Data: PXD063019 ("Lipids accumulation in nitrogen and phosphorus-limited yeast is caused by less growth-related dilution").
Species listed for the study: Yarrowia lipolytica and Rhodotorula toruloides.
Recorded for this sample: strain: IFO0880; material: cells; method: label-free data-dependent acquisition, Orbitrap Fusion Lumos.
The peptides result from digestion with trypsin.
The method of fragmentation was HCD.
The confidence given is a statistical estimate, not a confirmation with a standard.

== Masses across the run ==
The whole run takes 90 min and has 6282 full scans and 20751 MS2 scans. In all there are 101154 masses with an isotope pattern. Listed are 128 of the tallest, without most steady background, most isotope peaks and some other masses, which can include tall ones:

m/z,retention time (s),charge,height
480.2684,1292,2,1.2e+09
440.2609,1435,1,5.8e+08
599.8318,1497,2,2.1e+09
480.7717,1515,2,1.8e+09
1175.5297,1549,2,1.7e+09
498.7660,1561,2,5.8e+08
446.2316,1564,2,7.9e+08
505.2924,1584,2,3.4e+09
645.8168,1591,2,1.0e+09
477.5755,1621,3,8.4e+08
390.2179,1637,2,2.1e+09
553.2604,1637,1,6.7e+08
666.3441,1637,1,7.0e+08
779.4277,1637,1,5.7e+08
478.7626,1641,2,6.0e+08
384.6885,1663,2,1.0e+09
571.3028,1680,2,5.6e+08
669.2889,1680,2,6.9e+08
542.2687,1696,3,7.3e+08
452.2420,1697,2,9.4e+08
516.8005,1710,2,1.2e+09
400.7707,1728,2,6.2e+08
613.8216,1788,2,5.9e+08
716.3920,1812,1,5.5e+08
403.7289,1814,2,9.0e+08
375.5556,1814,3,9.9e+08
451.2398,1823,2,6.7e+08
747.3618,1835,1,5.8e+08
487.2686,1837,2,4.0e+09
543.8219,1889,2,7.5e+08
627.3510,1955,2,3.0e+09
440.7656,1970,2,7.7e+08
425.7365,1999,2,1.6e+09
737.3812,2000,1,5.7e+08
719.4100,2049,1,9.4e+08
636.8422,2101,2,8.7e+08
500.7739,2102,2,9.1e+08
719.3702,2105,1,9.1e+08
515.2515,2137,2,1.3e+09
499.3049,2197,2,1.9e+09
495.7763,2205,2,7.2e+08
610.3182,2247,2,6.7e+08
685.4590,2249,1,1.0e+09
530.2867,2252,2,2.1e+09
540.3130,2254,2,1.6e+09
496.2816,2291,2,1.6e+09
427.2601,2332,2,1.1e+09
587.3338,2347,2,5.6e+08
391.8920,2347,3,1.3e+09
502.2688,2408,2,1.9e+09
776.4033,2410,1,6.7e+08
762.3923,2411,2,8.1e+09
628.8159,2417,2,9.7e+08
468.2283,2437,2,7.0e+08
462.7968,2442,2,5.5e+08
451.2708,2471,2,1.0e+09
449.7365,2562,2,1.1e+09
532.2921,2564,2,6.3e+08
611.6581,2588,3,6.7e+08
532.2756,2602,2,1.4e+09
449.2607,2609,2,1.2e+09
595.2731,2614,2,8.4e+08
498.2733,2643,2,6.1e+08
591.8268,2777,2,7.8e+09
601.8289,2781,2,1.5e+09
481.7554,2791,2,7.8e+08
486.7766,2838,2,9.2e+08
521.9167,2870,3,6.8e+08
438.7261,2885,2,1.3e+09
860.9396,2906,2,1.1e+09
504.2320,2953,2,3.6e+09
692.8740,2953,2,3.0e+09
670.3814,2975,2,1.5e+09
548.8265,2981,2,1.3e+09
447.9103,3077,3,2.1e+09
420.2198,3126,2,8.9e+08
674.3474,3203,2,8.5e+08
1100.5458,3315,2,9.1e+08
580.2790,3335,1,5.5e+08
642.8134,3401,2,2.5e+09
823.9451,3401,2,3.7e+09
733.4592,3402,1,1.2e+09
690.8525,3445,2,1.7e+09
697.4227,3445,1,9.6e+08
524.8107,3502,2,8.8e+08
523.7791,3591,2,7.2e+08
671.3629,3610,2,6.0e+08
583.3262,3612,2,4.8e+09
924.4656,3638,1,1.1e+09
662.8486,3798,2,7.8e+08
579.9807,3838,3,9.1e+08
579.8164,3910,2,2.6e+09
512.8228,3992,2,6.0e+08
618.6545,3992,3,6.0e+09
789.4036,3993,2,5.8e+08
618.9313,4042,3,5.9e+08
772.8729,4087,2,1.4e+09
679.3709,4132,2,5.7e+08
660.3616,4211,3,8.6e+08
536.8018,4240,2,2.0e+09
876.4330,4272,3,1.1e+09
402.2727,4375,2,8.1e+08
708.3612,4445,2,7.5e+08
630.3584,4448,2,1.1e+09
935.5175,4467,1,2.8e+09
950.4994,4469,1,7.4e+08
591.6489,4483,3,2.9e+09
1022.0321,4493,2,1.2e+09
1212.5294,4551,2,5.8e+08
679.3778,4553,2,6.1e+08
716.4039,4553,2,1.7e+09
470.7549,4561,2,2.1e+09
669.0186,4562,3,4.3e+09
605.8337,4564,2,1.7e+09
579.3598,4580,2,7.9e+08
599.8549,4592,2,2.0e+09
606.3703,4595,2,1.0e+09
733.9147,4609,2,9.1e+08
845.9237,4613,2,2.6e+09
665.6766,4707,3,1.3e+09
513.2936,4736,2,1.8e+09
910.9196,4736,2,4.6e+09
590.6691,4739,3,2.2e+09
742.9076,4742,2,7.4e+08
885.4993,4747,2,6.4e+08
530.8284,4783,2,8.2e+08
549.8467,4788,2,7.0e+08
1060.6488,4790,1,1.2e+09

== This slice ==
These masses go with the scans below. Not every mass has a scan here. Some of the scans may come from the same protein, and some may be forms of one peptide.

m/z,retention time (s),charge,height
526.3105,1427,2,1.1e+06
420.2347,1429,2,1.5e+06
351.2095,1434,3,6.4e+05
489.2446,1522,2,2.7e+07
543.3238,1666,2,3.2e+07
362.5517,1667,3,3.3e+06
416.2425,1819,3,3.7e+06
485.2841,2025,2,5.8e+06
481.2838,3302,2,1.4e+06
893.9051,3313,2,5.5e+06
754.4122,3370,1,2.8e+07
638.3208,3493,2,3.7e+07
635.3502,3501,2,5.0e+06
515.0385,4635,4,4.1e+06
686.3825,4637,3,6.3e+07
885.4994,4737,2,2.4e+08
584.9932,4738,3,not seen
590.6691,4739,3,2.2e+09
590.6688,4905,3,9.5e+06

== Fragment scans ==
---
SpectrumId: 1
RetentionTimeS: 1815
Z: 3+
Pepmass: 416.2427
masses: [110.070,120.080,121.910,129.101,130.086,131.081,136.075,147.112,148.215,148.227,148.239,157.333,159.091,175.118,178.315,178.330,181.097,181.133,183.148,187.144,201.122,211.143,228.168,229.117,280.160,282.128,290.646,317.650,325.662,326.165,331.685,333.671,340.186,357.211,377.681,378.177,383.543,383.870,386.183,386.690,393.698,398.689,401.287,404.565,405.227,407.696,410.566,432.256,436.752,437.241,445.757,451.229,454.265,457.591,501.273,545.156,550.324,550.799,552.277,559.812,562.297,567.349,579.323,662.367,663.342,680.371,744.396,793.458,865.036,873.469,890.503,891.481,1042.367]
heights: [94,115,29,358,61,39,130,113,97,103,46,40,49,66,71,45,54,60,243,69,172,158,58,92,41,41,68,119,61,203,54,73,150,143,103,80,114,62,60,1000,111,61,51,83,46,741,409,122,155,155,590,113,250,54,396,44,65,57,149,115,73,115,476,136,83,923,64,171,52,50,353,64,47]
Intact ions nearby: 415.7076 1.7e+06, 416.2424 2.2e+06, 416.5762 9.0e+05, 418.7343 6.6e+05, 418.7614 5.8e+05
Fragment ions:
m/z 120.080: F immonium
m/z 129.101: y1-H2O+
m/z 130.086: y1-NH3+
m/z 147.112: y1+
m/z 201.122: int. VE-CO
m/z 211.143: b2-NH3+
m/z 228.168: b2+
m/z 229.117: int. VE
m/z 331.685: y5-H2O++
m/z 340.186: b3-NH3+
m/z 357.211: b3+
m/z 410.566: precursor-NH3+++
m/z 432.256: y3+
m/z 436.752: y7-H2O++
m/z 437.241: b4-NH3+
m/z 445.757: y7++
m/z 454.265: b4+
m/z 501.273: y8-H2O++
m/z 550.324: b5-NH3+
m/z 559.812: y9++
m/z 562.297: y4-NH3+
m/z 567.349: b5+
m/z 579.323: y4+
m/z 662.367: y5-H2O+
m/z 663.342: y5-NH3+
m/z 680.371: y5+
m/z 793.458: y6+
m/z 890.503: y7+
Proposed peptide: KVEPLTFREK
Confidence in the match: near certain, 99%
Alternatives: n/a

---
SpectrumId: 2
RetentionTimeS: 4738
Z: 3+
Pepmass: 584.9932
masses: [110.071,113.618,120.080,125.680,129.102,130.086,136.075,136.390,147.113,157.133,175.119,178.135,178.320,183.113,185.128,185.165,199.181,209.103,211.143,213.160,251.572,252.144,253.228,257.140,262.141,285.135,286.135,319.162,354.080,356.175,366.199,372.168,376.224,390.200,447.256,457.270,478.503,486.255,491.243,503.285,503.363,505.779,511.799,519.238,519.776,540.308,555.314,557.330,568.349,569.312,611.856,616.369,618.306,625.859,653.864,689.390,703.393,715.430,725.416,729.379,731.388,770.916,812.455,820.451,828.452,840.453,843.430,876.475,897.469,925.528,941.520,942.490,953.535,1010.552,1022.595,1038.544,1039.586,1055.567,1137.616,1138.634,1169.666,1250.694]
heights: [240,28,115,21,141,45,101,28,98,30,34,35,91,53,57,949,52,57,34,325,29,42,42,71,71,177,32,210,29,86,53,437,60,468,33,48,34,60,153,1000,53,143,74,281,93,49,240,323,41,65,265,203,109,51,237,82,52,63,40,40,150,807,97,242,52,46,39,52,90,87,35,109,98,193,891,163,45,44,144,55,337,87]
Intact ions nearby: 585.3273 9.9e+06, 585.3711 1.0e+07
Fragment ions:
m/z 110.071: H immonium
m/z 120.080: F immonium
m/z 129.102: y1-H2O+
m/z 130.086: y1-NH3+
m/z 136.075: Y immonium
m/z 147.113: y1+
m/z 157.133: int. IA-CO
m/z 185.128: int. IA
m/z 185.165: a2+
m/z 209.103: int. AH
m/z 211.143: int. PI
m/z 213.160: b2+
m/z 252.144: y5++
m/z 257.140: int. HF-CO
m/z 262.141: y2+
m/z 285.135: int. HF
m/z 319.162: y3+
m/z 356.175: int. AHF
m/z 366.199: b6++
m/z 372.168: int. YAH
m/z 376.224: b3+
m/z 390.200: y4+
m/z 447.256: b4+
m/z 486.255: y5-NH3+
m/z 503.285: y5+
m/z 511.799: y10++
m/z 519.238: int. YAHF
m/z 519.776: b9++
m/z 569.312: b10++
m/z 616.369: y6+
m/z 625.859: b11++
m/z 653.864: y12++
m/z 689.390: y13++
m/z 703.393: a6+
m/z 715.430: y7+
m/z 731.388: b6+
m/z 770.916: y14++
m/z 812.455: y8+
m/z 820.451: y15++
m/z 828.452: b7+
m/z 925.528: y9+
m/z 941.520: b8+
m/z 1010.552: a9+
m/z 1022.595: y10+
m/z 1038.544: b9+
m/z 1137.616: b10+
m/z 1169.666: y11+
m/z 1250.694: b11+
Proposed peptide: LVYAHFPIN[Ammonia-loss]VIIAGDK
Confidence in the match: likely, 75%
Alternatives: n/a

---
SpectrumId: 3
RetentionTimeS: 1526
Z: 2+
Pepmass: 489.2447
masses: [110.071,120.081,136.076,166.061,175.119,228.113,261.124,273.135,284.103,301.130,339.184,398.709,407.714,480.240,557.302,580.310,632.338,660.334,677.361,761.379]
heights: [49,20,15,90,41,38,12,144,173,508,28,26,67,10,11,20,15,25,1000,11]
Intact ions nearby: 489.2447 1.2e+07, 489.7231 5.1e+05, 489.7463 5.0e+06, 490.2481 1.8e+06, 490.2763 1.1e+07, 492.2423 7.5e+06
Fragment ions:
m/z 110.071: H immonium
m/z 136.076: Y immonium
m/z 175.119: y1+
m/z 261.124: int. PY
m/z 273.135: a2+
m/z 301.130: b2+
m/z 339.184: y5++
m/z 398.709: y6-H2O++
m/z 407.714: y6++
m/z 480.240: precursor-H2O++
m/z 580.310: y4+
m/z 660.334: y5-NH3+
m/z 677.361: y5+
Proposed peptide: YHPYLER
Confidence in the match: near certain, 99%
Alternatives: n/a

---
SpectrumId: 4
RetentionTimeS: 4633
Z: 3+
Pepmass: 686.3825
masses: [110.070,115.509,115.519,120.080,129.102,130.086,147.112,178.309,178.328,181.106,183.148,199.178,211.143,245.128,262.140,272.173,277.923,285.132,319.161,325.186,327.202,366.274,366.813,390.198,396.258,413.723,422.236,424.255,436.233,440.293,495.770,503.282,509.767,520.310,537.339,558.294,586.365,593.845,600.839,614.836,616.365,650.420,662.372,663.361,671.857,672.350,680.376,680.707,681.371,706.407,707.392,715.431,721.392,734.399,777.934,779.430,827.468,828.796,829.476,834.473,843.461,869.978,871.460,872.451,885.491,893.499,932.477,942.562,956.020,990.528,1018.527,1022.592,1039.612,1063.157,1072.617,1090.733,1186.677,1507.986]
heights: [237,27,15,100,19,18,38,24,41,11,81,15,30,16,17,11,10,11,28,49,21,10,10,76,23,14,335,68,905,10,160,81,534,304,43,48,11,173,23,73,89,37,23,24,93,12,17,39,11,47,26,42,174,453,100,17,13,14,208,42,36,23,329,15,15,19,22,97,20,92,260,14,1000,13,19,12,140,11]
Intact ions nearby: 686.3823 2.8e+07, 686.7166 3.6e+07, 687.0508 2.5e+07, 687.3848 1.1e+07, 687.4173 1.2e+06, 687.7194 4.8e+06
Fragment ions:
m/z 110.070: H immonium
m/z 120.080: F immonium
m/z 129.102: y1-H2O+
m/z 130.086: y1-NH3+
m/z 147.112: y1+
m/z 183.148: int. PI-CO
m/z 211.143: int. PI
m/z 245.128: int. FP
m/z 262.140: y2+
m/z 285.132: int. HF
m/z 319.161: y3+
m/z 325.186: int. PIN
m/z 327.202: int. INV
m/z 390.198: y4+
m/z 424.255: int. PINV
m/z 436.233: b7++
m/z 503.282: y5+
m/z 509.767: b8++
m/z 520.310: y10++
m/z 537.339: int. PINVI
m/z 558.294: b9++
m/z 593.845: y11++
m/z 614.836: b10++
m/z 616.365: y6+
m/z 650.420: int. PINVII
m/z 662.372: y12++
m/z 663.361: b5+
m/z 671.857: b11++
m/z 680.376: precursor-H2O+++
m/z 680.707: precursor-NH3+++
m/z 706.407: a6+
m/z 715.431: y7+
m/z 721.392: b12++
m/z 734.399: b6+
m/z 777.934: b13++
m/z 779.430: y14++
m/z 829.476: y8+
m/z 834.473: b14++
m/z 843.461: a7+
m/z 871.460: b7+
m/z 885.491: y16++
m/z 942.562: y9+
m/z 956.020: b17++
m/z 990.528: a8+
m/z 1018.527: b8+
m/z 1022.592: y10-NH3+
m/z 1039.612: y10+
m/z 1186.677: y11+
Proposed peptide: MRLVYAHFPINVIIAGDK
Confidence in the match: near certain, 99%
Alternatives: n/a

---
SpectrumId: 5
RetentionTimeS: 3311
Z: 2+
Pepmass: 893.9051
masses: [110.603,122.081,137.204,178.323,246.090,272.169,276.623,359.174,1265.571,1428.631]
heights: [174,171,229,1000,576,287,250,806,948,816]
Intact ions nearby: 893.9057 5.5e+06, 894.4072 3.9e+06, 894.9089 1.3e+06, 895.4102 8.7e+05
Fragment ions:
m/z 246.090: b2+
m/z 272.169: y2+
m/z 359.174: b3+
m/z 1265.571: y12+
m/z 1428.631: y13+
Proposed peptide: NMLYSSNTDEFAAAPR
Confidence in the match: very likely, 90%
Alternatives: n/a

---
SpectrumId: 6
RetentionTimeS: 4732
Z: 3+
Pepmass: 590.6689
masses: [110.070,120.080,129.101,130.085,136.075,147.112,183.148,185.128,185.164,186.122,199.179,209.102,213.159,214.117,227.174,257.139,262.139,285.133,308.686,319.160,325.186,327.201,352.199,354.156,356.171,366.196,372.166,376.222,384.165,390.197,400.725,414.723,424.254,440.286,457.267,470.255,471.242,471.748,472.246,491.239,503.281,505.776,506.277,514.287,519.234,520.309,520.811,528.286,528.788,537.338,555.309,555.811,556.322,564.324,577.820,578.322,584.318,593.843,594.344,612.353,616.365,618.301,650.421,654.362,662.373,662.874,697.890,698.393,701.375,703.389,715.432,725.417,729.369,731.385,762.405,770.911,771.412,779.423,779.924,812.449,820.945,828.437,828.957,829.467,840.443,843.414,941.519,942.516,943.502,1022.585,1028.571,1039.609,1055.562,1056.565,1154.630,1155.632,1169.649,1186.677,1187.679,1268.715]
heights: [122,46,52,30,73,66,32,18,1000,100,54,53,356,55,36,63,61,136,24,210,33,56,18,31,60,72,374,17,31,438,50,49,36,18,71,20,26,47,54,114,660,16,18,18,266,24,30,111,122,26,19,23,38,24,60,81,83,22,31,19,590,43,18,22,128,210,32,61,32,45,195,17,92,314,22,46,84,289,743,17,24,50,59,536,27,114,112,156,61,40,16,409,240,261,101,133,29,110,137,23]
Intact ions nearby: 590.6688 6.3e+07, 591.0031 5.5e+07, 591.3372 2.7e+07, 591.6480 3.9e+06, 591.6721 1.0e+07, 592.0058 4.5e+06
Compared with scan 4, the neutral mass is about 287.14 Da lighter. Shared peaks include scan 4's y7+, y8+, y10+, y10++, y11+, y11++, y12++ and y14++. Moved by the same mass, divided by the ion's charge: that scan's b5+ to 376.222 (b3+ here), b7+ to 584.318 (b5+ here), b8+ to 731.385 (b6+ here), b8++ to 366.196 (b6++ here), b9++ to 414.723 (b7++ here).
Fragment ions:
m/z 110.070: H immonium
m/z 120.080: F immonium
m/z 129.101: y1-H2O+
m/z 130.085: y1-NH3+
m/z 136.075: Y immonium
m/z 147.112: y1+
m/z 185.128: int. IA
m/z 185.164: a2+
m/z 186.122: int. NV-CO
m/z 199.179: int. II-CO
m/z 209.102: int. AH
m/z 213.159: b2+
m/z 214.117: int. NV
m/z 227.174: int. II
m/z 257.139: int. HF-CO
m/z 262.139: y2+
m/z 285.133: int. HF
m/z 308.686: y6++
m/z 319.160: y3+
m/z 325.186: int. PIN
m/z 327.201: int. INV
m/z 356.171: int. AHF
m/z 366.196: b6++
m/z 372.166: int. YAH
m/z 376.222: b3+
m/z 390.197: y4+
m/z 414.723: b7++
m/z 424.254: int. PINV
m/z 440.286: int. INVI
m/z 503.281: y5+
m/z 519.234: int. YAHF
m/z 520.309: y10++
m/z 520.811: y10++ 13C
m/z 528.286: b9++
m/z 528.788: b9++ 13C
m/z 537.338: int. PINVI
m/z 556.322: a5+
m/z 577.820: b10++
m/z 578.322: b10++ 13C
m/z 584.318: b5+
m/z 593.843: y11++
m/z 594.344: y11++ 13C
m/z 616.365: y6+
m/z 650.421: int. PINVII
m/z 662.373: y12++
m/z 697.890: y13++
m/z 703.389: a6+
m/z 715.432: y7+
m/z 731.385: b6+
m/z 770.911: y14-NH3++
m/z 771.412: y14-NH3++ 13C
m/z 779.423: y14++
m/z 812.449: b15++
m/z 828.437: b7+
m/z 828.957: y15++
m/z 829.467: y8+
m/z 941.519: b8+
m/z 1022.585: y10-NH3+
m/z 1039.609: y10+
m/z 1055.562: b9+
m/z 1056.565: b9+ 13C
m/z 1154.630: b10+
m/z 1155.632: b10+ 13C
m/z 1169.649: y11-NH3+
m/z 1186.677: y11+
m/z 1187.679: y11+ 13C
Proposed peptide: LVYAHFPINVIIAGDK
Confidence in the match: near certain, 99%
Alternatives: n/a

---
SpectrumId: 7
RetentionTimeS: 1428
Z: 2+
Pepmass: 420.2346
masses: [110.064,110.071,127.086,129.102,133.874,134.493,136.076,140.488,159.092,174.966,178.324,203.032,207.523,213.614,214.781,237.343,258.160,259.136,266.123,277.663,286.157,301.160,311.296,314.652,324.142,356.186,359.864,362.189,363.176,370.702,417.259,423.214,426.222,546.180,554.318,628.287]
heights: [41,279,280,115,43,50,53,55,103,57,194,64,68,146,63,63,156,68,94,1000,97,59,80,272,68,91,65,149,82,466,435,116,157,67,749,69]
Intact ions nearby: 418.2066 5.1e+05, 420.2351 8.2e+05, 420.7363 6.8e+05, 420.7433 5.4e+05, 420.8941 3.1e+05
Fragment ions:
m/z 110.071: H immonium
m/z 129.102: y1-H2O+
m/z 159.092: W immonium
m/z 258.160: a2+
m/z 277.663: y5++
m/z 286.157: b2+
m/z 362.189: y6-NH3++
m/z 370.702: y6++
m/z 417.259: y4+
m/z 423.214: b3+
m/z 554.318: y5+
Proposed peptide: VWHGGRK
Confidence in the match: likely, 75%
Alternatives: n/a

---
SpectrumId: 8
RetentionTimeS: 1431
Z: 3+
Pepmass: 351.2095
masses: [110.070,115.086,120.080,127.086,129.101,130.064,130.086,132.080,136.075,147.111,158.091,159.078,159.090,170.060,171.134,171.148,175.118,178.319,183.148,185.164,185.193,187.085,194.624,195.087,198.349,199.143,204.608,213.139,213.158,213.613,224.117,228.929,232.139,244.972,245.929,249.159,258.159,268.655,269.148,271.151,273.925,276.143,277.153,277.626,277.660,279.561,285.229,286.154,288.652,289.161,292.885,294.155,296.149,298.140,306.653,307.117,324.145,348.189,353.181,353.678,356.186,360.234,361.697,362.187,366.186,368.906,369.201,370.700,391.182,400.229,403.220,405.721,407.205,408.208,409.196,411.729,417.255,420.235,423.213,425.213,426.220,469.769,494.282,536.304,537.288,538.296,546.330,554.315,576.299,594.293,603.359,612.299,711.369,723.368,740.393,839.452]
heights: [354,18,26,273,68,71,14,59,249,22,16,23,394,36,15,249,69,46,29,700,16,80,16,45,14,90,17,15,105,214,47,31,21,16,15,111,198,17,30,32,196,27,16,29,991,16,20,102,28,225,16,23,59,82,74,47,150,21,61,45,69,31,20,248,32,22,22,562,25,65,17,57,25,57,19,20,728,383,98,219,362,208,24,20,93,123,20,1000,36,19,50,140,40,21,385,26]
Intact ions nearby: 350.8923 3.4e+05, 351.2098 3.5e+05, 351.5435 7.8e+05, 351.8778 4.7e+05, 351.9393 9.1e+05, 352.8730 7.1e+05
Fragment ions:
m/z 110.070: H immonium
m/z 129.101: y1-H2O+
m/z 130.086: y1-NH3+
m/z 147.111: y1+
m/z 159.090: W immonium
m/z 171.148: int. VV-CO
m/z 185.164: a2+
m/z 195.087: int. HG
m/z 199.143: int. VV
m/z 213.158: b2+
m/z 258.159: int. VW-CO
m/z 269.148: y5-NH3++
m/z 271.151: int. GGR
m/z 277.660: y5++
m/z 286.154: int. VW
m/z 296.149: int. WH-CO
m/z 324.145: int. WH
m/z 360.234: y3+
m/z 362.187: y6-NH3++
m/z 370.700: y6++
m/z 400.229: y4-NH3+
m/z 408.208: int. HGGR
m/z 417.255: y4+
m/z 420.235: y7++
m/z 423.213: int. VWH
m/z 469.769: y8++
m/z 537.288: y5-NH3+
m/z 554.315: y5+
m/z 723.368: y6-NH3+
m/z 740.393: y6+
Proposed peptide: LVVWHGGRK
Confidence in the match: near certain, 99%
Alternatives: n/a

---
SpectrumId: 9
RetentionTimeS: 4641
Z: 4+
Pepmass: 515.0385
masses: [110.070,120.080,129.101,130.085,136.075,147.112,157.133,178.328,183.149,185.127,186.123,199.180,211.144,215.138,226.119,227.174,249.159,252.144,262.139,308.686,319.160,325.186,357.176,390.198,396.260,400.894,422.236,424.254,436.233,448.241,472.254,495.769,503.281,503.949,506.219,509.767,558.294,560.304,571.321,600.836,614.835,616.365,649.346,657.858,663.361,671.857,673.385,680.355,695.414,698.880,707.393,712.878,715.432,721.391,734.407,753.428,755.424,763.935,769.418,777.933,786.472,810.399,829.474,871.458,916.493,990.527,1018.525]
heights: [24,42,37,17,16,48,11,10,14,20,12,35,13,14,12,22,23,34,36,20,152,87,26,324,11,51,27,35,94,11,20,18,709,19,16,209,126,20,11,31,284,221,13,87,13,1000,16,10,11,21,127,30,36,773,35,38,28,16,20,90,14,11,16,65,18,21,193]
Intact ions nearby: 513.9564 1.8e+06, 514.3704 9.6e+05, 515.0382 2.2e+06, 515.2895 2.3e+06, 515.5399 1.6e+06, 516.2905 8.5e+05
Same neutral mass as scan 4, in a different charge state and at about the same time. Shared peaks include that scan's y1+, y2+, y3+, y4+, y5+, y6+, y7+ and y8+.
Fragment ions:
m/z 110.070: H immonium
m/z 120.080: F immonium
m/z 129.101: y1-H2O+
m/z 130.085: y1-NH3+
m/z 136.075: Y immonium
m/z 147.112: y1+
m/z 157.133: int. IA-CO
m/z 183.149: int. PI-CO
m/z 185.127: int. IA
m/z 199.180: int. II-CO
m/z 211.144: int. PI
m/z 227.174: int. II
m/z 252.144: y5++
m/z 262.139: y2+
m/z 308.686: y6++
m/z 319.160: y3+
m/z 325.186: int. PIN
m/z 357.176: int. IAGD
m/z 390.198: y4+
m/z 424.254: int. PINV
m/z 436.233: b7++
m/z 448.241: b11+++
m/z 472.254: int. FPIN
m/z 503.281: y5+
m/z 509.767: b8++
m/z 558.294: b9++
m/z 614.835: b10++
m/z 616.365: y6+
m/z 663.361: b5+
m/z 671.857: b11++
m/z 712.878: b12-NH3++
m/z 715.432: y7+
m/z 721.391: b12++
m/z 734.407: b6+
m/z 769.418: b13-NH3++
m/z 777.933: b13++
m/z 829.474: y8+
m/z 871.458: b7+
m/z 990.527: a8+
m/z 1018.525: b8+
Proposed peptide: MRLVYAHFPINVIIAGDK
Confidence in the match: near certain, 99%
Alternatives: n/a

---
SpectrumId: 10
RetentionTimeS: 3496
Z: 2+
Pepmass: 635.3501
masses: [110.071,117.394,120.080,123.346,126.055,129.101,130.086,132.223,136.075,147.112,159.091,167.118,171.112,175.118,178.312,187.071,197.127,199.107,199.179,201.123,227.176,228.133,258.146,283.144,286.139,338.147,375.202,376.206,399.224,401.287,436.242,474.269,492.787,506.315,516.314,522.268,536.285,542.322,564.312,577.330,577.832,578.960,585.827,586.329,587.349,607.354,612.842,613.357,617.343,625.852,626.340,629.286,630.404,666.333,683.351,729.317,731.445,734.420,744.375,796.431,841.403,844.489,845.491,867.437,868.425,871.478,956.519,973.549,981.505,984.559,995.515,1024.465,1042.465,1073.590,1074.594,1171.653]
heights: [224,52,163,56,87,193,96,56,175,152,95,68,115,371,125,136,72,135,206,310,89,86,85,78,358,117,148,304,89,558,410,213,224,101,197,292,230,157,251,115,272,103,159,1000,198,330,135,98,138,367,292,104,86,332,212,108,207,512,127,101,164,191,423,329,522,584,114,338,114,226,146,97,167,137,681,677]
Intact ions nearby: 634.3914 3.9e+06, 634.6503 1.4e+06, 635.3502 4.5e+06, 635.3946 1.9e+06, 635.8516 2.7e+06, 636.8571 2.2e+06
Fragment ions:
m/z 110.071: H immonium
m/z 120.080: F immonium
m/z 129.101: y1-H2O+
m/z 130.086: y1-NH3+
m/z 147.112: y1+
m/z 187.071: b2+
m/z 258.146: a3+
m/z 286.139: b3+
m/z 399.224: b4+
m/z 436.242: y7++
m/z 474.269: y4+
m/z 492.787: y8++
m/z 536.285: b5+
m/z 542.322: y9++
m/z 577.832: y10++
m/z 587.349: y5+
m/z 626.340: precursor-H2O++
m/z 683.351: b6+
m/z 734.420: y6+
m/z 796.431: b7+
m/z 871.478: y7+
m/z 984.559: y8+
m/z 995.515: b9+
Proposed peptide: DAVLHFLAQQK
Confidence in the match: near certain, 99%
Alternatives: n/a

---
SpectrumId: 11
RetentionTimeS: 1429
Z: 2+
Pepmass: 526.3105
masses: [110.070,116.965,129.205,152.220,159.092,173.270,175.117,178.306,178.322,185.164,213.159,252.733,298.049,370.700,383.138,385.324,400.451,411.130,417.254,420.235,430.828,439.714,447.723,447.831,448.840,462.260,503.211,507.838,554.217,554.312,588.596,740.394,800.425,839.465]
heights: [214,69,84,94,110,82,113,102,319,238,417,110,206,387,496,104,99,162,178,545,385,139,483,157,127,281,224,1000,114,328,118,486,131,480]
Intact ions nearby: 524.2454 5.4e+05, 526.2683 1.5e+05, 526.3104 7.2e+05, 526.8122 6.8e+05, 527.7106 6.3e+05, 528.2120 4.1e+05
The same neutral mass as scan 8, at another charge and at about the same time. Recurring here: scan 8's b2+, y4+, y5+, y6+, y6++ and y7++.
Fragment ions:
m/z 110.070: H immonium
m/z 159.092: W immonium
m/z 185.164: a2+
m/z 213.159: b2+
m/z 370.700: y6++
m/z 417.254: y4+
m/z 420.235: y7++
m/z 554.312: y5+
m/z 740.394: y6+
m/z 839.465: y7+
Proposed peptide: LVVWHGGRK
Confidence in the match: near certain, 98%
Alternatives: n/a

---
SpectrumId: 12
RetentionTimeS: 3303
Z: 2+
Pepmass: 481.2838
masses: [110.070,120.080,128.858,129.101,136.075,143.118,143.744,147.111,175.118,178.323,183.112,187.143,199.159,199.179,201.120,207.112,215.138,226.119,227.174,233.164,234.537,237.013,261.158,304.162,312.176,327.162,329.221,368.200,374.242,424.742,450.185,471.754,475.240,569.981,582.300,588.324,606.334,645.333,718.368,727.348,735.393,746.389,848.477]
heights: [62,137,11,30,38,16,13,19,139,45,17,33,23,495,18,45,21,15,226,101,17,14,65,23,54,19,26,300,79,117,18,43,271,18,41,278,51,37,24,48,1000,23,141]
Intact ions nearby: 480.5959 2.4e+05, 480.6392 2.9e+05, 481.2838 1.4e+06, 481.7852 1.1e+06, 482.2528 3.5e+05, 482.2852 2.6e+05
Fragment ions:
m/z 110.070: H immonium
m/z 120.080: F immonium
m/z 136.075: Y immonium
m/z 175.118: y1+
m/z 199.179: a2+
m/z 227.174: b2+
m/z 233.164: int. LF-CO
m/z 261.158: int. LF
m/z 312.176: y2+
m/z 368.200: y5++
m/z 374.242: b3+
m/z 424.742: y6++
m/z 475.240: y3+
m/z 588.324: y4+
m/z 718.368: y5-NH3+
m/z 735.393: y5+
m/z 848.477: y6+
Proposed peptide: LLFLYHR
Confidence in the match: near certain, 99%
Alternatives: n/a

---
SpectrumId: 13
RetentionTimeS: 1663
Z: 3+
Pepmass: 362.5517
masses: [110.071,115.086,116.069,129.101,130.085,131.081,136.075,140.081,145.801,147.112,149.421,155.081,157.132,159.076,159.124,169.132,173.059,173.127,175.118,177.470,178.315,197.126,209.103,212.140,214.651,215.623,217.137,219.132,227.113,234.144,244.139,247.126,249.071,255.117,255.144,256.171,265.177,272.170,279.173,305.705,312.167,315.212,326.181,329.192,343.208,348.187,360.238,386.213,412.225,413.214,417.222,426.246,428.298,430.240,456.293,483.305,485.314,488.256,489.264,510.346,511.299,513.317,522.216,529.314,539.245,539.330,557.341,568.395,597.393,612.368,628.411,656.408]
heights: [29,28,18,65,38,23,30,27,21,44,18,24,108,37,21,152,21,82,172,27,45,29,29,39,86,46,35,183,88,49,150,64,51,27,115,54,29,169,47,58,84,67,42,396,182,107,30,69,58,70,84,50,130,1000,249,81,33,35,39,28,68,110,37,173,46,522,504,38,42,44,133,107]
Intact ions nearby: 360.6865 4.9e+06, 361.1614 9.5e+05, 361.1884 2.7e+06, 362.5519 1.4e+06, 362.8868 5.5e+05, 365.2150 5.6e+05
Fragment ions:
m/z 131.081: int. TG-CO
m/z 155.081: int. GP
m/z 159.076: int. TG
m/z 175.118: y1+
m/z 215.623: y4++
m/z 227.113: b2-NH3+
m/z 244.139: b2+
m/z 255.144: y2-NH3+
m/z 272.170: y2+
m/z 279.173: b5++
m/z 312.167: y3-NH3+
m/z 315.212: a3+
m/z 326.181: b3-NH3+
m/z 329.192: y3+
m/z 343.208: b3+
m/z 412.225: y4-H2O+
m/z 413.214: y4-NH3+
m/z 428.298: a4+
m/z 430.240: y4+
m/z 456.293: b4+
m/z 511.299: y5-H2O+
m/z 529.314: y5+
m/z 539.330: b5-H2O+
m/z 557.341: b5+
m/z 628.411: a6+
m/z 656.408: b6+
Proposed peptide: SRVITVTGPR
Confidence in the match: near certain, 99%
Alternatives: n/a

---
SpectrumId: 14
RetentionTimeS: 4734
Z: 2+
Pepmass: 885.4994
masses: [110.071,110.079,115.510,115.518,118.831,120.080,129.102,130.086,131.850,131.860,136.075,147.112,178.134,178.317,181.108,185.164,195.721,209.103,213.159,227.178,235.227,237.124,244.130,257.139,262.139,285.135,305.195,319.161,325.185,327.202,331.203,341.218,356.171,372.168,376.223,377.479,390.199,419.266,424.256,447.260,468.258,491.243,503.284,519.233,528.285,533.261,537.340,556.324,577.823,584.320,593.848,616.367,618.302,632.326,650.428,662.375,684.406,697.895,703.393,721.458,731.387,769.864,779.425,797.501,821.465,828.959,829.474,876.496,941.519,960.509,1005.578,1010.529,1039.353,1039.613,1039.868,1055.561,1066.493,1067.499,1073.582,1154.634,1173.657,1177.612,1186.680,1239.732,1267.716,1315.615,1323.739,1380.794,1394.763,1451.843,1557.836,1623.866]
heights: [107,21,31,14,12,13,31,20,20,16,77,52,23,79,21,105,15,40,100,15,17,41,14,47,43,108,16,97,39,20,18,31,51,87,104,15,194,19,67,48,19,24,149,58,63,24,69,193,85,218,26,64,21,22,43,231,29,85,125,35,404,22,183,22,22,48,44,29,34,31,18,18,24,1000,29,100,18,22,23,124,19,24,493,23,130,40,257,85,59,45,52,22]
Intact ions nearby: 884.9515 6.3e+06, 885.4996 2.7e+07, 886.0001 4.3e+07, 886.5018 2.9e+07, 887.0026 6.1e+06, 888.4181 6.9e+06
Same neutral mass as scan 6, at another charge and at about the same time. Shared peaks include scan 6's y8+, y10+, y11+, y11++, y12++, y13++, y14++ and y15++.
Fragment ions:
m/z 110.071: H immonium
m/z 120.080: F immonium
m/z 129.102: y1-H2O+
m/z 130.086: y1-NH3+
m/z 136.075: Y immonium
m/z 147.112: y1+
m/z 181.108: int. AH-CO
m/z 185.164: a2+
m/z 209.103: int. AH
m/z 213.159: b2+
m/z 244.130: y2-H2O+
m/z 257.139: int. HF-CO
m/z 262.139: y2+
m/z 285.135: int. HF
m/z 319.161: y3+
m/z 325.185: int. PIN
m/z 327.202: int. INV
m/z 356.171: int. AHF
m/z 372.168: int. YAH
m/z 376.223: b3+
m/z 390.199: y4+
m/z 419.266: a4+
m/z 424.256: int. PINV
m/z 447.260: b4+
m/z 503.284: y5+
m/z 519.233: int. YAHF
m/z 528.285: b9++
m/z 537.340: int. PINVI
m/z 556.324: a5+
m/z 577.823: b10++
m/z 584.320: b5+
m/z 593.848: y11++
m/z 616.367: y6+
m/z 662.375: y12++
m/z 697.895: y13++
m/z 703.393: a6+
m/z 731.387: b6+
m/z 779.425: y14++
m/z 828.959: y15++
m/z 829.474: y8+
m/z 876.496: precursor-H2O++
m/z 941.519: b8+
m/z 1039.613: y10+
m/z 1055.561: b9+
m/z 1154.634: b10+
m/z 1186.680: y11+
m/z 1267.716: b11+
m/z 1323.739: y12+
m/z 1380.794: b12+
m/z 1394.763: y13+
m/z 1451.843: b13+
m/z 1557.836: y14+
m/z 1623.866: b15+
Proposed peptide: LVYAHFPINVIIAGDK
Confidence in the match: near certain, 99%
Alternatives: n/a

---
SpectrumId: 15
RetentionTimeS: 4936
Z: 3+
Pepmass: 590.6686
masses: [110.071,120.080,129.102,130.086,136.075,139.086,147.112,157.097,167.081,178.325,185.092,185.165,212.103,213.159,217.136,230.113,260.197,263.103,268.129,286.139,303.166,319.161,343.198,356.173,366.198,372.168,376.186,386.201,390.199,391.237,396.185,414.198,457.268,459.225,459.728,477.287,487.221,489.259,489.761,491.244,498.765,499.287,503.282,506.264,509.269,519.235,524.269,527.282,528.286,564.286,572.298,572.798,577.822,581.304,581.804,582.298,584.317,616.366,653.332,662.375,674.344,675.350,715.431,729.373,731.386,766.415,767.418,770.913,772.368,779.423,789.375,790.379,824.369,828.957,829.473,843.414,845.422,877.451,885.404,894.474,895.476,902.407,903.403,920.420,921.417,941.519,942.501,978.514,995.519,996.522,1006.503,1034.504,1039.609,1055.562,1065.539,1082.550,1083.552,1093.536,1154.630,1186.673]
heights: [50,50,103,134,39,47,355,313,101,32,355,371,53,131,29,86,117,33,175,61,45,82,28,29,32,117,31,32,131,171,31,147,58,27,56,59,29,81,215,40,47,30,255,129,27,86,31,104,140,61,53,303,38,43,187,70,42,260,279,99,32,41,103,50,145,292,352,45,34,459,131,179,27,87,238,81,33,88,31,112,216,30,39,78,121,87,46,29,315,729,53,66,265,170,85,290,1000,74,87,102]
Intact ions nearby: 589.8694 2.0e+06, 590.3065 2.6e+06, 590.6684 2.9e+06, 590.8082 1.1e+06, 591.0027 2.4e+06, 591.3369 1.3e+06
Same neutral mass as scan 14, in a different charge state, but 3 min later. The peaks in common include scan 14's y5+, y6+, y8+, y10+, y11+, y12++, y14++ and y15++.
Fragment ions:
m/z 110.071: H immonium
m/z 120.080: F immonium
m/z 129.102: y1-H2O+
m/z 130.086: y1-NH3+
m/z 136.075: Y immonium
m/z 147.112: y1+
m/z 185.165: a2+
m/z 213.159: b2+
m/z 319.161: y3+
m/z 356.173: int. AHF
m/z 366.198: b6++
m/z 372.168: int. YAH
m/z 390.199: y4+
m/z 503.282: y5+
m/z 519.235: int. YAHF
m/z 528.286: b9++
m/z 577.822: b10++
m/z 584.317: b5+
m/z 616.366: y6+
m/z 662.375: y12++
m/z 715.431: y7+
m/z 731.386: b6+
m/z 770.913: y14-NH3++
m/z 779.423: y14++
m/z 828.957: y15++
m/z 829.473: y8+
m/z 941.519: b8+
m/z 1039.609: y10+
m/z 1055.562: b9+
m/z 1154.630: b10+
m/z 1186.673: y11+
Proposed peptide: LVYAHFPINVIIAGDK
Confidence in the match: near certain, 99%
Alternatives: n/a

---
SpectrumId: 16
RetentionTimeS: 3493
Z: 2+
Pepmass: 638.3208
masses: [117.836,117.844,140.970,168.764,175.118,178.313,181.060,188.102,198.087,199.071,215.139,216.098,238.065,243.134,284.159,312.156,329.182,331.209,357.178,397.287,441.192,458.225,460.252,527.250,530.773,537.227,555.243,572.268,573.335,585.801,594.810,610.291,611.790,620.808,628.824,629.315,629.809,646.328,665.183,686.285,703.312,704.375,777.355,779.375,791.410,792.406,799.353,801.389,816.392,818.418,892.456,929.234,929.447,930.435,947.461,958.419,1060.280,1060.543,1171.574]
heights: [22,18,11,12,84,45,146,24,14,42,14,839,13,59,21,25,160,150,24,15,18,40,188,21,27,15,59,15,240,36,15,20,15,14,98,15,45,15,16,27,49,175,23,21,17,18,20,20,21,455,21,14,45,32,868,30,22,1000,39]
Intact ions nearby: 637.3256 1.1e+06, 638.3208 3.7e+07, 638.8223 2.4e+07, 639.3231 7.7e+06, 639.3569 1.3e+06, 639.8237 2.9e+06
Fragment ions:
m/z 175.118: y1+
m/z 188.102: a2+
m/z 198.087: b2-H2O+
m/z 199.071: b2-NH3+
m/z 215.139: int. IE-CO
m/z 216.098: b2+
m/z 243.134: int. IE
m/z 312.156: b3-NH3+
m/z 329.182: b3+
m/z 331.209: y3+
m/z 357.178: int. IEN
m/z 458.225: b4+
m/z 460.252: y4+
m/z 530.773: y9++
m/z 555.243: b5-NH3+
m/z 572.268: b5+
m/z 573.335: y5+
m/z 585.801: y10-H2O++
m/z 594.810: y10++
m/z 629.315: precursor-H2O++
m/z 629.809: precursor-NH3++
m/z 686.285: b6-NH3+
m/z 703.312: b6+
m/z 704.375: y6+
m/z 801.389: y7-NH3+
m/z 816.392: b7+
m/z 818.418: y7+
m/z 929.447: y8-H2O+
m/z 930.435: y8-NH3+
m/z 947.461: y8+
m/z 1060.543: y9+
m/z 1171.574: y10-NH3+
Proposed peptide: SQIENMIQ[Deamidated]GVR
Confidence in the match: near certain, 99%
Alternatives: n/a

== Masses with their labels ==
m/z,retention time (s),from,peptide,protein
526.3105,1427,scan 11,LVVWHGGRK,BY PROTMAP: gi|647397136|emb|CDR39931.1| RHTO0S04e12200g1_1 [Rhodosporidium toruloides] (A0A0K3CJT5)
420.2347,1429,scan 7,VWHGGRK (uncertain),"BY PROTMAP: gi|647397136|emb|CDR39931.1| RHTO0S04e12200g1_1 [Rhodosporidium toruloides] (A0A0K3CJT5), if the peptide is right"
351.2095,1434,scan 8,LVVWHGGRK,BY PROTMAP: gi|647397136|emb|CDR39931.1| RHTO0S04e12200g1_1 [Rhodosporidium toruloides] (A0A0K3CJT5)
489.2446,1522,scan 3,YHPYLER,Ribosome 60S biogenesis N-terminal-domain containing protein (A0A0K3CKV2)
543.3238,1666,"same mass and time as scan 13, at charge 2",SRVITVTGPR,BY PROTMAP: gi|647397136|emb|CDR39931.1| RHTO0S04e12200g1_1 [Rhodosporidium toruloides] (A0A0K3CJT5)
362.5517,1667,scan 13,SRVITVTGPR,BY PROTMAP: gi|647397136|emb|CDR39931.1| RHTO0S04e12200g1_1 [Rhodosporidium toruloides] (A0A0K3CJT5)
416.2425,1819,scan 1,KVEPLTFREK,Ribosome 60S biogenesis N-terminal-domain containing protein (A0A0K3CKV2)
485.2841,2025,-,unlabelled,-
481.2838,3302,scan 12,LLFLYHR,Ribosome 60S biogenesis N-terminal-domain containing protein (A0A0K3CKV2)
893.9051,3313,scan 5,NMLYSSNTDEFAAAPR,Ribosome 60S biogenesis N-terminal-domain containing protein (A0A0K3CKV2)
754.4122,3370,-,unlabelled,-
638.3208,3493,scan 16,SQIENMIQ[Deamidated]GVR,BY PROTMAP: gi|647397136|emb|CDR39931.1| RHTO0S04e12200g1_1 [Rhodosporidium toruloides] (A0A0K3CJT5)
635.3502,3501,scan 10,DAVLHFLAQQK,Ribosome 60S biogenesis N-terminal-domain containing protein (A0A0K3CKV2)
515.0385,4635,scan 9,MRLVYAHFPINVIIAGDK,BY PROTMAP: gi|647397136|emb|CDR39931.1| RHTO0S04e12200g1_1 [Rhodosporidium toruloides] (A0A0K3CJT5)
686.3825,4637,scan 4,MRLVYAHFPINVIIAGDK,BY PROTMAP: gi|647397136|emb|CDR39931.1| RHTO0S04e12200g1_1 [Rhodosporidium toruloides] (A0A0K3CJT5)
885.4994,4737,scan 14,LVYAHFPINVIIAGDK,BY PROTMAP: gi|647397136|emb|CDR39931.1| RHTO0S04e12200g1_1 [Rhodosporidium toruloides] (A0A0K3CJT5)
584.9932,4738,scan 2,LVYAHFPIN[Ammonia-loss]VIIAGDK (uncertain),"BY PROTMAP: gi|647397136|emb|CDR39931.1| RHTO0S04e12200g1_1 [Rhodosporidium toruloides] (A0A0K3CJT5), if the peptide is right"
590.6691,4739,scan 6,LVYAHFPINVIIAGDK,BY PROTMAP: gi|647397136|emb|CDR39931.1| RHTO0S04e12200g1_1 [Rhodosporidium toruloides] (A0A0K3CJT5)
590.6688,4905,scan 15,LVYAHFPINVIIAGDK,BY PROTMAP: gi|647397136|emb|CDR39931.1| RHTO0S04e12200g1_1 [Rhodosporidium toruloides] (A0A0K3CJT5)

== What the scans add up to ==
- Scans 1, 3, 5, 10 and 12: 5 peptides of Ribosome 60S biogenesis N-terminal-domain containing protein (FGENESH: predicted gene_10.291, A0A0K3CKV2). These scans cover residues 134-140, 556-562, 765-775, 1572-1581 and 1649-1664 of its 1899 residues.
- Scans 4, 6, 8, 9, 11, 13, 14, 15 and 16: 5 peptides of BY PROTMAP: gi|647397136|emb|CDR39931.1| RHTO0S04e12200g1_1 [Rhodosporidium toruloides] (FGENESH: predicted gene_8.481, A0A0K3CJT5). These scans cover residues 22-31, 63-71, 81-91 and 98-115 of its 200 residues. Scans 2 and 7 may belong here too.